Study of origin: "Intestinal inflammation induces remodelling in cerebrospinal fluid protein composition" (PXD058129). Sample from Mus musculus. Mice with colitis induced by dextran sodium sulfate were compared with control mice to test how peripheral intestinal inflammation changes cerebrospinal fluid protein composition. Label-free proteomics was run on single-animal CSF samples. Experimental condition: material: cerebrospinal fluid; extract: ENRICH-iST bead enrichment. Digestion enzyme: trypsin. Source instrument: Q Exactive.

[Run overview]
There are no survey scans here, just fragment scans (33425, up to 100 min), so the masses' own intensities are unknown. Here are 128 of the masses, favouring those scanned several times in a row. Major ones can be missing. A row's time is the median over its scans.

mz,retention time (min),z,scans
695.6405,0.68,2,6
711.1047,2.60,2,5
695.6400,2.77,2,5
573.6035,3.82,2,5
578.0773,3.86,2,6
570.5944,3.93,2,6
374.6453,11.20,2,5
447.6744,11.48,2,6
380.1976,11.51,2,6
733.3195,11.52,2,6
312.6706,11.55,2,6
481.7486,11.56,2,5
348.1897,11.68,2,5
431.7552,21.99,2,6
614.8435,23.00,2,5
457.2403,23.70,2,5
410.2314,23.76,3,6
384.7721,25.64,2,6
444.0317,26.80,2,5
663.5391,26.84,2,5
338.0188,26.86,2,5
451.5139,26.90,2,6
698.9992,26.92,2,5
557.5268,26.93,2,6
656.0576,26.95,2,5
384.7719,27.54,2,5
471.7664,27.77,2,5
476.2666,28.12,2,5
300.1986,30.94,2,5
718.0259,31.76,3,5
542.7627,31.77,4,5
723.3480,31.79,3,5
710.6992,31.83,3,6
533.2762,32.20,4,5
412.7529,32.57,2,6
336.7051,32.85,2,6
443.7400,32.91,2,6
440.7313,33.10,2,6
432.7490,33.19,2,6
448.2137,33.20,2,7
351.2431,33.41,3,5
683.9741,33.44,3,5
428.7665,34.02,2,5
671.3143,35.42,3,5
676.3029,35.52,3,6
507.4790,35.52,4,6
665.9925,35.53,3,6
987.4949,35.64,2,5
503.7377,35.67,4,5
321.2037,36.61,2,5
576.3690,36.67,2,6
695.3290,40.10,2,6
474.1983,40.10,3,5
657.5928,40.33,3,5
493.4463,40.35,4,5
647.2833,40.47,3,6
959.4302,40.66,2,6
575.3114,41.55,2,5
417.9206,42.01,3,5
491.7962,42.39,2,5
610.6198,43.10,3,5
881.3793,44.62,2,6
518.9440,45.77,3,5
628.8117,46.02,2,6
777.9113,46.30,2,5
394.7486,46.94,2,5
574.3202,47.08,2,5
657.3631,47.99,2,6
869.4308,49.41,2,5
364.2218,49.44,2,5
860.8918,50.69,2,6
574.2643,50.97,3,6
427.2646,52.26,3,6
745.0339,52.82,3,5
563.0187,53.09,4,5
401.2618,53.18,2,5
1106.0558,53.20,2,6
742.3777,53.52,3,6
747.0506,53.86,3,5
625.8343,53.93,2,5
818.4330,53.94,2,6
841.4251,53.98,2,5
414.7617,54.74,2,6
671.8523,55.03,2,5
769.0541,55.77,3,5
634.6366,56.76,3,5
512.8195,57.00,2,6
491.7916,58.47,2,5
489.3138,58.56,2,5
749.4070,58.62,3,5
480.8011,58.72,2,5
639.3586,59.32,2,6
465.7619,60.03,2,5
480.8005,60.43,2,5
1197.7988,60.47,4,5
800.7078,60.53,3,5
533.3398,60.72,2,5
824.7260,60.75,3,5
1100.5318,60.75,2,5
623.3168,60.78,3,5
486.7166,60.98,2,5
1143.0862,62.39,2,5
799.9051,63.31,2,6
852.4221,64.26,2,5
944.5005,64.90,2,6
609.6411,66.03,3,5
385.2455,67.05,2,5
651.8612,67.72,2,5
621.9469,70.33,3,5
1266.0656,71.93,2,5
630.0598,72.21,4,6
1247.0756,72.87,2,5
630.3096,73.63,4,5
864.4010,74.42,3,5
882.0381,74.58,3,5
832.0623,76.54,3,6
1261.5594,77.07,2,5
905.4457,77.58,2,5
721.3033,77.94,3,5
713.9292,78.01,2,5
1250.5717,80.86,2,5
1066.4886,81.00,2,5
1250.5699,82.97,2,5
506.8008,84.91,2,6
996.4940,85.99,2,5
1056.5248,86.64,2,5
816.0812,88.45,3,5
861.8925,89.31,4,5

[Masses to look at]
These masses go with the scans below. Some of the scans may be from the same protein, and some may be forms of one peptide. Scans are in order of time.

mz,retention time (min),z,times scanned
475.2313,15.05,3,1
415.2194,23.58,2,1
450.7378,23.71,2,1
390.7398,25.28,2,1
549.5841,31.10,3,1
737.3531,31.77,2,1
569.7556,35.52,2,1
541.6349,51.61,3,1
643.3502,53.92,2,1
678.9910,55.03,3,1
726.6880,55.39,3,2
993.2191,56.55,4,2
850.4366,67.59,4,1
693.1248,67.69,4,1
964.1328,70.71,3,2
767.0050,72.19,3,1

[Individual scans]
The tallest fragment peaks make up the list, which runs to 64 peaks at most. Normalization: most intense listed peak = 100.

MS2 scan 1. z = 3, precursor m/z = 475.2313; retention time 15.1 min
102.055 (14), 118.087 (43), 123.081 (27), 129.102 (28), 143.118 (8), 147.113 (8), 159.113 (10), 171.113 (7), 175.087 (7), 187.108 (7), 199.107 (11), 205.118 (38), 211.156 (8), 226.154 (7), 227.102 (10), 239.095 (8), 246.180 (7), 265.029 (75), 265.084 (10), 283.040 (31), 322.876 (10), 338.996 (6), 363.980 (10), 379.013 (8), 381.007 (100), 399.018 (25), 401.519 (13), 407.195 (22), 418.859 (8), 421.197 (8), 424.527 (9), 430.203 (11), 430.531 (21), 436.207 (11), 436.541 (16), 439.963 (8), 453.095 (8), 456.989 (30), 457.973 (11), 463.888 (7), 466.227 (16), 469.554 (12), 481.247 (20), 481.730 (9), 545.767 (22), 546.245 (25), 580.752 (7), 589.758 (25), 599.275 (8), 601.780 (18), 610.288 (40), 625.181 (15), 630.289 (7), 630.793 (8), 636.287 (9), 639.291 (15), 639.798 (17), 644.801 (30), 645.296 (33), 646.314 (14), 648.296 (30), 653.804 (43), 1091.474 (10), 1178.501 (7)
Peptide call: KPETDRPHEESV
Posterior probability: 99%
Peaks accounted for: 102.06 (E immonium) | 118.09 (y1) | 187.11 (y2-H2O) | 205.12 (y2) | 226.15 (b2) | 469.55 (prec-NH3+++) | 481.25 (b8++) | 545.77 (b9++) | 599.28 (internal-PETDR) | 601.78 (b10-NH3++) | 610.29 (b10++) | 639.29 (y11-H2O++) | 639.80 (y11-H2O++ isotope) | 644.80 (b11-H2O++) | 645.30 (b11-NH3++) | 648.30 (y11++) | 653.80 (b11++)

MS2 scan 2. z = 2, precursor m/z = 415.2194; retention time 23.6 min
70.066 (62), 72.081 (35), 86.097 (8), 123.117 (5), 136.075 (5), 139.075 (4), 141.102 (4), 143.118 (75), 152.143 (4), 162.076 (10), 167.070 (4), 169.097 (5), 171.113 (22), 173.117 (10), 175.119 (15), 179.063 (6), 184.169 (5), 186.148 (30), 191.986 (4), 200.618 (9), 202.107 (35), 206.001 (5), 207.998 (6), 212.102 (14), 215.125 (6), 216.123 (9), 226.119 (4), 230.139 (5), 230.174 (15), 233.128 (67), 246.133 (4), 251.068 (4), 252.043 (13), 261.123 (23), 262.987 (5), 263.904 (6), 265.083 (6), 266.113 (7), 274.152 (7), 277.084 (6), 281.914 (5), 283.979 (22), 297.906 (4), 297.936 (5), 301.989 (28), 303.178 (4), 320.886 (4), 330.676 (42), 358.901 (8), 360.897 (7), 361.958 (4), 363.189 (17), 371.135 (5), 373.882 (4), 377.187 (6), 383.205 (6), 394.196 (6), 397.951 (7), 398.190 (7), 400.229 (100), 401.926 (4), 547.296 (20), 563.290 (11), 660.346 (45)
Peptide call: NPAPFQR
Posterior probability: 55%
Alternatives: NPAFPQR, probability 35%
The order of two neighbouring residues is in doubt.
Peaks accounted for (best match): 70.07 (P immonium) | 175.12 (y1) | 212.10 (b2) | 266.11 (b3-NH3) | 274.15 (y4++) | 303.18 (y2) | 547.30 (y4)

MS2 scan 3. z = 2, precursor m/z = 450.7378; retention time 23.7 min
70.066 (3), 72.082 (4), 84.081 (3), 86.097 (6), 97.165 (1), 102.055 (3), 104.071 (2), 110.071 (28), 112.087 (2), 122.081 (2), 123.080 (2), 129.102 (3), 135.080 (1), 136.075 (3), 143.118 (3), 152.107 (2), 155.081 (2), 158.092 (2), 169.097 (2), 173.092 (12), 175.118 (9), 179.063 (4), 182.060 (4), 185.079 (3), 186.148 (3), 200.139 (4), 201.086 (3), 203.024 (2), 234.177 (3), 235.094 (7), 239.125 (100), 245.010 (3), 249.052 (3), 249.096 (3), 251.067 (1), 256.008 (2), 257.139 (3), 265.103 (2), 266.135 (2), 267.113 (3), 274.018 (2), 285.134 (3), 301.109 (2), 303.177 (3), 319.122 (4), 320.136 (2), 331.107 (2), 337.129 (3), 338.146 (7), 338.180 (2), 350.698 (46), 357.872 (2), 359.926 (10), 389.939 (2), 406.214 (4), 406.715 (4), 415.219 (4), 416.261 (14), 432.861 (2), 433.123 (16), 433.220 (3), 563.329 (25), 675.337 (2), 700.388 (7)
Peptide call: AEHFLQR
Posterior probability: 99%
Peaks accounted for: 86.10 (L/I immonium) | 102.06 (E immonium) | 110.07 (H immonium) | 112.09 (R-NH3 immonium) | 158.09 (y1-NH3) | 173.09 (a2) | 175.12 (y1) | 201.09 (b2) | 257.14 (internal-HF-CO) | 285.13 (internal-HF) | 303.18 (y2) | 320.14 (b3-H2O) | 338.15 (b3) | 350.70 (y5++) | 406.21 (y6-H2O++) | 415.22 (y6++) | 416.26 (y3) | 563.33 (y4) | 700.39 (y5)

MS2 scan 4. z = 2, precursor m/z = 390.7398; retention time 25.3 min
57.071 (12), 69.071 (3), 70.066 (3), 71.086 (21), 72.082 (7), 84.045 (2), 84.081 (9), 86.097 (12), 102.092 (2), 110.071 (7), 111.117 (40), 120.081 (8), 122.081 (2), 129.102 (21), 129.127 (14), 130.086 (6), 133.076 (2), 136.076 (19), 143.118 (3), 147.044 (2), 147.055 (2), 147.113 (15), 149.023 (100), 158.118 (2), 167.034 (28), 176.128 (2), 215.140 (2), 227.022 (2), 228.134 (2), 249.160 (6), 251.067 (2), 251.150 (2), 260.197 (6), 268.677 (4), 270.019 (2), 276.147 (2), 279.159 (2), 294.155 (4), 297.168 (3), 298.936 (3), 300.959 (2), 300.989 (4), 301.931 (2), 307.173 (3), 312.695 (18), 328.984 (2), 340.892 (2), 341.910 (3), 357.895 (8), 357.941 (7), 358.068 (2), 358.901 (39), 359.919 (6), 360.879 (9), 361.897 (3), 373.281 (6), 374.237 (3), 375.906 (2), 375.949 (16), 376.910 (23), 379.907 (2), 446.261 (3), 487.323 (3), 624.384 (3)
Peptide call: GVHINIK
Posterior probability: 98%
Peaks accounted for: 72.08 (V immonium) | 84.08 (K-NH3 immonium) | 86.10 (L/I immonium) | 110.07 (H immonium) | 129.10 (a2) | 130.09 (y1-NH3) | 147.11 (y1) | 260.20 (y2) | 276.15 (b3-H2O) | 294.16 (b3) | 312.70 (y5++) | 374.24 (y3) | 487.32 (y4) | 624.38 (y5)

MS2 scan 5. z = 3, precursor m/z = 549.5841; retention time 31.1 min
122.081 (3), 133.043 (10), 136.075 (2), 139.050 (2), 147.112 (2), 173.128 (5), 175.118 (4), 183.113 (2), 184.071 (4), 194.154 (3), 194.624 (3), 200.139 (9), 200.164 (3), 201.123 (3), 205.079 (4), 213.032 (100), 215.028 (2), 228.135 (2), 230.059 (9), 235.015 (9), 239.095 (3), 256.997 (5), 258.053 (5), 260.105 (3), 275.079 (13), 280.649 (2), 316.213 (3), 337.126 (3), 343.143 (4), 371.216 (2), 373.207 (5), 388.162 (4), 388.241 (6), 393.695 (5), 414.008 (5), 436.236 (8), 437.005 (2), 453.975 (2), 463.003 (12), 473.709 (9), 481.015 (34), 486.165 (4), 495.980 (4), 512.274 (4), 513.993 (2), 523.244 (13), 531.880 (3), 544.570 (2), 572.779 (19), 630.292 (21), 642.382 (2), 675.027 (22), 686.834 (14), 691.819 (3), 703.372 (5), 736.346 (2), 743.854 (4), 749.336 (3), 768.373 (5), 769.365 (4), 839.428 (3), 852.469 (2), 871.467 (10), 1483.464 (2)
Peptide call: unassigned

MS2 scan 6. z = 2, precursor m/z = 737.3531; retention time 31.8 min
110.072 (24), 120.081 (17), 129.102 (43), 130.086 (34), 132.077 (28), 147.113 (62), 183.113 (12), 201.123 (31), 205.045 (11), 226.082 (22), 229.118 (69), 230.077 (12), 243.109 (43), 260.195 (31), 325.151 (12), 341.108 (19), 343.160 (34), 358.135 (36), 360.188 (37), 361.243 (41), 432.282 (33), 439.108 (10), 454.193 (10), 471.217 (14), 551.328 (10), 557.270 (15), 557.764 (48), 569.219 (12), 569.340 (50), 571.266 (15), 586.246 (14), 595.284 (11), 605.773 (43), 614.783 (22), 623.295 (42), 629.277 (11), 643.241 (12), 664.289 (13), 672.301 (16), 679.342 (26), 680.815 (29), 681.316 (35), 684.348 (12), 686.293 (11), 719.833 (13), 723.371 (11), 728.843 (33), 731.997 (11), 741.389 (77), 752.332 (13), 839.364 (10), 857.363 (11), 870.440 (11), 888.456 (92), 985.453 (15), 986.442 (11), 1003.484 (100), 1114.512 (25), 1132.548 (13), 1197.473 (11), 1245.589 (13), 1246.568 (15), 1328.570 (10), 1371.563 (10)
Peptide call: LDNQDFGDHATLK
Posterior probability: 99%
Peaks accounted for: 110.07 (H immonium) | 120.08 (F immonium) | 129.10 (y1-H2O) | 130.09 (y1-NH3) | 147.11 (y1) | 201.12 (a2) | 229.12 (b2) | 230.08 (internal-DN) | 243.11 (internal-NQ) | 260.20 (y2) | 325.15 (b3-H2O) | 343.16 (b3) | 358.14 (internal-DNQ) | 361.24 (y3) | 432.28 (y4) | 454.19 (b4-NH3) | 471.22 (b4) | 551.33 (y5-H2O) | 557.27 (y10-H2O++) | 557.76 (y10-NH3++) | 569.22 (b5-NH3) | 569.34 (y5) | 586.25 (b5) | 614.78 (y11-NH3++) | 623.30 (y11++) | 672.30 (y12-NH3++) | 680.82 (y12++) | 681.32 (y12++ isotope) | 723.37 (y7-H2O) | 728.84 (prec-NH3++) | 741.39 (y7) | 870.44 (y8-H2O) | 888.46 (y8) | 1003.48 (y9) | 1114.51 (y10-NH3) | 1197.47 (b11-NH3) | 1245.59 (y11)

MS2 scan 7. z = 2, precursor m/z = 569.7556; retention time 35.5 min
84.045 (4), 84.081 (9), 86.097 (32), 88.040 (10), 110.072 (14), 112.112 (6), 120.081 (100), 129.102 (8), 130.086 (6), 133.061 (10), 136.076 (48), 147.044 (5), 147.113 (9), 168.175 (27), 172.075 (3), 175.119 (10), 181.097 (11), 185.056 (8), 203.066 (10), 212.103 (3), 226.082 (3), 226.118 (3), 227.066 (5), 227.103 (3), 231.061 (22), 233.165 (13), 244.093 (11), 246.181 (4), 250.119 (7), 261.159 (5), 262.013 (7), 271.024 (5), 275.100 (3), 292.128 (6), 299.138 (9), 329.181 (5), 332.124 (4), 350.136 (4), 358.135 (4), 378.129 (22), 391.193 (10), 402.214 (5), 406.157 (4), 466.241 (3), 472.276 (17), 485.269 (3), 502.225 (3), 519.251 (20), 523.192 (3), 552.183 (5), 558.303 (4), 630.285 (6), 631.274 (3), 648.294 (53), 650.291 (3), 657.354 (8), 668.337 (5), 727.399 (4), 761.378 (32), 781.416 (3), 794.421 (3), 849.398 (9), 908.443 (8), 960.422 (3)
Peptide call: DDFLEQSER
Posterior probability: 99%
Peaks accounted for: 84.05 (E-H2O immonium) | 86.10 (L/I immonium) | 88.04 (a1) | 120.08 (F immonium) | 175.12 (y1) | 203.07 (a2) | 231.06 (b2) | 233.17 (internal-FL-CO) | 261.16 (internal-FL) | 350.14 (a3) | 378.13 (b3) | 391.19 (y3) | 502.23 (y4-NH3) | 519.25 (y4) | 630.29 (y5-H2O) | 631.27 (y5-NH3) | 648.29 (y5) | 761.38 (y6) | 908.44 (y7)

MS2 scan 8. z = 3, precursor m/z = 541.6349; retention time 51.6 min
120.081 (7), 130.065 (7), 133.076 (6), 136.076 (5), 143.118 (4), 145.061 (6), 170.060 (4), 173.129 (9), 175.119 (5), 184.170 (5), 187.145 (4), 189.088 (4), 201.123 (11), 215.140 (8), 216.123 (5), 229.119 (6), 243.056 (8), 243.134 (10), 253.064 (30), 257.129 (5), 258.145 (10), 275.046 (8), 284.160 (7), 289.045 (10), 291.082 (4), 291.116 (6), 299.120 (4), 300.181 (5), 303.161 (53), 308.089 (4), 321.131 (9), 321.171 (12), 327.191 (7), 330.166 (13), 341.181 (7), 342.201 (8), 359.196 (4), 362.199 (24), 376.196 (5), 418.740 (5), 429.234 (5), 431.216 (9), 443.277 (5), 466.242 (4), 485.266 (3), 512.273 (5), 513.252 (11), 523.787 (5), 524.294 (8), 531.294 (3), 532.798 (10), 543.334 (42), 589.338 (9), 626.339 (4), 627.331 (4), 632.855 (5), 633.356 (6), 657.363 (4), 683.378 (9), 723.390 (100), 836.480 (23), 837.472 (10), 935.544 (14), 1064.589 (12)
Peptide call: SGITSLEVLPLHNSR
Posterior probability: 99%
Peaks accounted for: 145.06 (b2) | 173.13 (internal-SL-CO) | 175.12 (y1) | 187.15 (internal-IT-CO) | 189.09 (internal-TS) | 201.12 (internal-SL) | 215.14 (internal-IT) | 229.12 (internal-EV) | 243.13 (internal-LE) | 257.13 (y4++) | 258.15 (b3) | 330.17 (internal-SLE) | 341.18 (b4-H2O) | 342.20 (internal-LEV) | 359.20 (b4) | 362.20 (y6++) | 376.20 (y3) | 418.74 (y7++) | 429.23 (internal-SLEV) | 431.22 (internal-TSLE) | 513.25 (y4) | 523.79 (y9-H2O++) | 532.80 (y9++) | 589.34 (y10++) | 626.34 (y5) | 632.86 (y11++) | 633.36 (y11++ isotope) | 683.38 (y12++) | 723.39 (y6) | 836.48 (y7) | 935.54 (y8) | 1064.59 (y9)

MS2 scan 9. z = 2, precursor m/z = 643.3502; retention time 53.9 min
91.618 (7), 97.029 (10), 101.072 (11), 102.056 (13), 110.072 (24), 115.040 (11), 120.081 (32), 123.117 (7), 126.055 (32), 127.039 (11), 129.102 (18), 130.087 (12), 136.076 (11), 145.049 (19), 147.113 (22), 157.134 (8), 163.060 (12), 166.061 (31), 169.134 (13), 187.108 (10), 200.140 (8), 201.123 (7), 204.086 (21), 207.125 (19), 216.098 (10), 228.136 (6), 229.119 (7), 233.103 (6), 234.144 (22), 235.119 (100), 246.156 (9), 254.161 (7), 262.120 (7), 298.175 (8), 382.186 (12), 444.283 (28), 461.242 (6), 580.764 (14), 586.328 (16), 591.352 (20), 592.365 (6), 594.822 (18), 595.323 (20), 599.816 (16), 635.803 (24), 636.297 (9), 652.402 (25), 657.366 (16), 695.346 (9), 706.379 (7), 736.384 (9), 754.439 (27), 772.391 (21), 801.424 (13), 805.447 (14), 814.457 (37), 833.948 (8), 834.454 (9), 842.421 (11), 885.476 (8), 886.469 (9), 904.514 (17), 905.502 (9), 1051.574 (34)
Peptide call: PHFVVDFPLSK
Posterior probability: 99%
Peaks accounted for: 110.07 (H immonium) | 120.08 (F immonium) | 129.10 (y1-H2O) | 130.09 (y1-NH3) | 147.11 (y1) | 207.13 (a2) | 234.14 (y2) | 235.12 (b2) | 298.18 (internal-PLS) | 382.19 (b3) | 444.28 (y4) | 461.24 (b8-H2O++) | 591.35 (y5) | 594.82 (y10++) | 595.32 (y10++ isotope) | 695.35 (b6) | 706.38 (y6) | 805.45 (y7) | 842.42 (b7) | 904.51 (y8) | 1051.57 (y9)

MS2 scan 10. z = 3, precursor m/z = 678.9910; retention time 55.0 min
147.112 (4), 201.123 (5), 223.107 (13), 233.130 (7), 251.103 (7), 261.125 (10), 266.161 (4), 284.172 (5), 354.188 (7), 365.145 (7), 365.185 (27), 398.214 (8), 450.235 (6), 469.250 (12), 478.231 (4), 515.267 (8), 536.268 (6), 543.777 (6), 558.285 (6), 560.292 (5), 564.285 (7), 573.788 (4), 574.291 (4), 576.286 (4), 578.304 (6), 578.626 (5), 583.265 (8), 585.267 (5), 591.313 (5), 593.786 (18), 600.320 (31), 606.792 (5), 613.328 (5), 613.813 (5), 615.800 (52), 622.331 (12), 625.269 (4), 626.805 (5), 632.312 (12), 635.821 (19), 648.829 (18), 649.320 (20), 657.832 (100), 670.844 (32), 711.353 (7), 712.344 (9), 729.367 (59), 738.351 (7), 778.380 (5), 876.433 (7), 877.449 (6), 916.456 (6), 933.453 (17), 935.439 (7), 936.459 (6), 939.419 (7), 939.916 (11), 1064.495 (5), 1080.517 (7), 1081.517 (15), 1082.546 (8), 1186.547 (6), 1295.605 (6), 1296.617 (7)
Peptide call: YSNIM(ox)ISQFGFPYANHK isolated at M+2
Posterior probability: 99%
Peaks accounted for: 147.11 (y1) | 223.11 (a2) | 251.10 (b2) | 266.16 (y2-H2O) | 284.17 (y2) | 365.15 (b3) | 365.19 (y6++) | 398.21 (y3) | 450.24 (a4) | 469.25 (y4) | 478.23 (b4) | 583.27 (internal-PYANH) | 625.27 (b5) | 632.31 (y5) | 712.34 (y6-NH3) | 729.37 (y6) | 738.35 (b6) | 778.38 (y13++) | 876.43 (y7) | 933.45 (y8) | 935.44 (y16++) | 1080.52 (y9) | 1081.52 (y9 isotope) | 1295.61 (y11) | 1296.62 (y11 isotope)

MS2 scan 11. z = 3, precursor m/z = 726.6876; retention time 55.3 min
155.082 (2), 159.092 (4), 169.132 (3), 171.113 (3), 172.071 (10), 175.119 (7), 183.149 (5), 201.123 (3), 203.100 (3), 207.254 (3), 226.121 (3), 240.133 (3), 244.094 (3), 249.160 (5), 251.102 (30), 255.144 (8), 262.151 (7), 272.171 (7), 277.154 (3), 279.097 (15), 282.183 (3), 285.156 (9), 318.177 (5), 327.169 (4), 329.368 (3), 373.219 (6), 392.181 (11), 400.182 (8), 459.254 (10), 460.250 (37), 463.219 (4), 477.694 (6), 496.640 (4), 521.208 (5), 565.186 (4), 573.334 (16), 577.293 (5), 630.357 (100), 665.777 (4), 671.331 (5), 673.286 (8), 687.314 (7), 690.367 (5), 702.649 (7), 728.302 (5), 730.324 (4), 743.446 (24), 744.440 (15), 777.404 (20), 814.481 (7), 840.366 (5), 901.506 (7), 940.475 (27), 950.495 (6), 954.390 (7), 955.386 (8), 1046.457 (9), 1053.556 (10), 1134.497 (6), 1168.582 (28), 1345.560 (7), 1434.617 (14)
Peptide call: DYLASHPFDTESALGLSTPR isolated at M+1
Posterior probability: 99%
Peaks accounted for: 171.11 (internal-LG) | 175.12 (y1) | 201.12 (internal-LS) | 249.16 (internal-YL-CO) | 251.10 (a2) | 255.14 (y2-NH3) | 272.17 (y2) | 277.15 (internal-YL) | 279.10 (b2) | 373.22 (y3) | 392.18 (b3) | 460.25 (y4) | 463.22 (b4) | 573.33 (y5) | 630.36 (y6) | 673.29 (b12-H2O++) | 687.31 (b6) | 743.45 (y7) | 814.48 (y8) | 901.51 (y9) | 1046.46 (b9) | 1345.56 (b12-H2O) | 1434.62 (b13)

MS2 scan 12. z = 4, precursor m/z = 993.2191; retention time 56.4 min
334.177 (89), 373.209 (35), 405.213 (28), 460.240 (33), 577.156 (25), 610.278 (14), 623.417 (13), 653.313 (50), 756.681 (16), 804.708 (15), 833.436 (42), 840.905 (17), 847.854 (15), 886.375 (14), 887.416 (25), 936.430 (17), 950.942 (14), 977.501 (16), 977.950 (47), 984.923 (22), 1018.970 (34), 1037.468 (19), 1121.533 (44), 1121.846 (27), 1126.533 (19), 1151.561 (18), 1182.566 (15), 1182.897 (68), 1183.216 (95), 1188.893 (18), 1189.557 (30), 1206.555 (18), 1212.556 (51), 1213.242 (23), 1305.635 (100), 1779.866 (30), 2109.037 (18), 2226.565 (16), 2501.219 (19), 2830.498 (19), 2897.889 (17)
Peptide call: unidentified

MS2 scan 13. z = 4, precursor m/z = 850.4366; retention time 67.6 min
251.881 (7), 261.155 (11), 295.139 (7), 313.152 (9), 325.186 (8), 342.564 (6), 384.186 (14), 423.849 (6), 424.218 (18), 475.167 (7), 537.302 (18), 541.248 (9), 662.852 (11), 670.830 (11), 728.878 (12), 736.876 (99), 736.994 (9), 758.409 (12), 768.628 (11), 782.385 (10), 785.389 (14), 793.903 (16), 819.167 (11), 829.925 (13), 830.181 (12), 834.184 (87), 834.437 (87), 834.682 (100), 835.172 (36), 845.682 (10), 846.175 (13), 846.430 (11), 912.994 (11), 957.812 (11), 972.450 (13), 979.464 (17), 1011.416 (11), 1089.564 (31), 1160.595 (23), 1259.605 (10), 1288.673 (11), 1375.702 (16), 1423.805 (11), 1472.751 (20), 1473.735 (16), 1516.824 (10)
Peptide call: unassigned

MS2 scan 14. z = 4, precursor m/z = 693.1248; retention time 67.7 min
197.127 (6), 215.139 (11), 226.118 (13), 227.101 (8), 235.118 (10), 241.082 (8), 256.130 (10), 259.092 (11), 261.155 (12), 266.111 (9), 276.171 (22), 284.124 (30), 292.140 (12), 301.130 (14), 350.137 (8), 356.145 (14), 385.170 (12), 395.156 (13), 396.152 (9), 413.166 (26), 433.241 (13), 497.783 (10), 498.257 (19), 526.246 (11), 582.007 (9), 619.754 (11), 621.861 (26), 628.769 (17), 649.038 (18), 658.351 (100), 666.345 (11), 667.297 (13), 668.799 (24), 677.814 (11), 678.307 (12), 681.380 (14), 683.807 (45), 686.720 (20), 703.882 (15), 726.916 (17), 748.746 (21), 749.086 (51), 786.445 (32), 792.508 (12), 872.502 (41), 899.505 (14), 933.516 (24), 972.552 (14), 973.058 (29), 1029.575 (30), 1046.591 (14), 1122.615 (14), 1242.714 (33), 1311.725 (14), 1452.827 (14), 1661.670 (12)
Peptide call: GPEELWNSLGPHPIPVIFKPQTANK
Posterior probability: 99%
Peaks accounted for: 197.13 (internal-PV) | 226.12 (internal-PQ) | 227.10 (internal-PE) | 235.12 (internal-PH) | 241.08 (internal-EE-H2O) | 256.13 (a3) | 259.09 (internal-EE) | 261.16 (y2) | 266.11 (b3-H2O) | 276.17 (internal-FK) | 284.12 (b3) | 292.14 (internal-GPH) | 301.13 (internal-WN) | 356.15 (internal-PEE) | 385.17 (a4) | 395.16 (b4-H2O) | 413.17 (b4) | 433.24 (y4) | 498.26 (a5) | 526.25 (b5) | 582.01 (y16+++) | 621.86 (y11++) | 658.35 (y6) | 686.72 (y19+++) | 748.75 (y20+++) | 749.09 (y20+++ isotope) | 786.45 (y7) | 872.50 (y16++) | 933.52 (y8) | 972.55 (y18++) | 973.06 (y18++ isotope) | 1029.58 (y19++) | 1046.59 (y9) | 1122.62 (y20++) | 1242.71 (y11)

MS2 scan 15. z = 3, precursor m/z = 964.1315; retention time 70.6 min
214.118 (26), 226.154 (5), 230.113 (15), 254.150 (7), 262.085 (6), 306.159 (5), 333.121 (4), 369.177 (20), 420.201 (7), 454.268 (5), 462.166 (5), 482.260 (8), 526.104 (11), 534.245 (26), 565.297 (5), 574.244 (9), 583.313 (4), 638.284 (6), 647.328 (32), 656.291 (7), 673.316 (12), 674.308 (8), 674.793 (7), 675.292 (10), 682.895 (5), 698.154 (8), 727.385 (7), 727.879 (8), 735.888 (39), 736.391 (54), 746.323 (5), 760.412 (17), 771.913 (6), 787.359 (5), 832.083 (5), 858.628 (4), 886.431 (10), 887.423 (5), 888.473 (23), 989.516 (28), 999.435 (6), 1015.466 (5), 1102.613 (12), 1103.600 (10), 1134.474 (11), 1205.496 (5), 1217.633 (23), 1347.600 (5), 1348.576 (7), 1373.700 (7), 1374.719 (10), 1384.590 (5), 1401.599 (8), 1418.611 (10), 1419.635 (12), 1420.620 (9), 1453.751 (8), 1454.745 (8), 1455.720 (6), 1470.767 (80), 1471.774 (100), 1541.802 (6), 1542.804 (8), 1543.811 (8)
Peptide call: not identified

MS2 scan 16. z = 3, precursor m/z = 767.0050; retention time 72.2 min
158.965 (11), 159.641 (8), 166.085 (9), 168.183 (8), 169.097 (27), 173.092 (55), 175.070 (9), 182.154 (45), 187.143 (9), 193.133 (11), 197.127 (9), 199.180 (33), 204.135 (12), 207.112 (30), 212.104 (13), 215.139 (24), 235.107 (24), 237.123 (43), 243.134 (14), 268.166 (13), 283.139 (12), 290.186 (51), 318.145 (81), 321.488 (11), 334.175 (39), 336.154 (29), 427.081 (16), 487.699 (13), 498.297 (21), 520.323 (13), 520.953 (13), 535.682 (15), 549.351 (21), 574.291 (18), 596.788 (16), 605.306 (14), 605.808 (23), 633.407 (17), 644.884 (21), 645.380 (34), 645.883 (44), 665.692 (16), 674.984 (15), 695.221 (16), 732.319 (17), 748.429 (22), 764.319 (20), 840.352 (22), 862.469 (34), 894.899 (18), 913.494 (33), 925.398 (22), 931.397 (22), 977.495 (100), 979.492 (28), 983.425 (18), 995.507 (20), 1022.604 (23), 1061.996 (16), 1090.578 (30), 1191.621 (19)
Peptide call: unassigned

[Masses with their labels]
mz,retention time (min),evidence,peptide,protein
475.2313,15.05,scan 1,KPETDRPHEESV,Itih5
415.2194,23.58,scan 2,NPAPFQR (uncertain),"Itih5, if the peptide is right"
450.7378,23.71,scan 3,AEHFLQR,Extl2
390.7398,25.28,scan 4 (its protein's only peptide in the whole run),GVHINIK,Mertk (rests on one peptide)
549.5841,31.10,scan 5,unassigned,-
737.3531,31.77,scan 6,LDNQDFGDHATLK,Serpinf2
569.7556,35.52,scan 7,DDFLEQSER,Serpinf2
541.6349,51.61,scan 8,SGITSLEVLPLHNSR,Itih5
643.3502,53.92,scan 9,PHFVVDFPLSK,Itih5
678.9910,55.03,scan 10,YSNIM(ox)ISQFGFPYANHK isolated at M+2,Extl2
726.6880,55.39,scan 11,DYLASHPFDTESALGLSTPR isolated at M+1,Itih5
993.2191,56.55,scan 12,unassigned,-
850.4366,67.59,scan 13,unassigned,-
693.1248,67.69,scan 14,GPEELWNSLGPHPIPVIFKPQTANK,Extl2
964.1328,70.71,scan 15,unassigned,-
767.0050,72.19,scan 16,unassigned,-

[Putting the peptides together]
- Scans 1, 8, 9 and 11: 4 peptides of Inter-alpha-trypsin inhibitor heavy chain H5 (Itih5, Q8BJD1). These scans cover residues 195-209, 682-692 and 921-952 of its 952 residues. Scan 2 may belong here too.
- Scans 3, 10 and 14: 3 peptides of Exostosin-like 2 (Extl2, Q9ES89). These scans cover residues 107-131, 287-293 and 311-327 of its 330 residues.
- Scans 6 and 7: 2 peptides of Alpha-2-antiplasmin (Serpinf2, Q61247). These scans cover residues 52-64 and 176-184 of its 491 residues.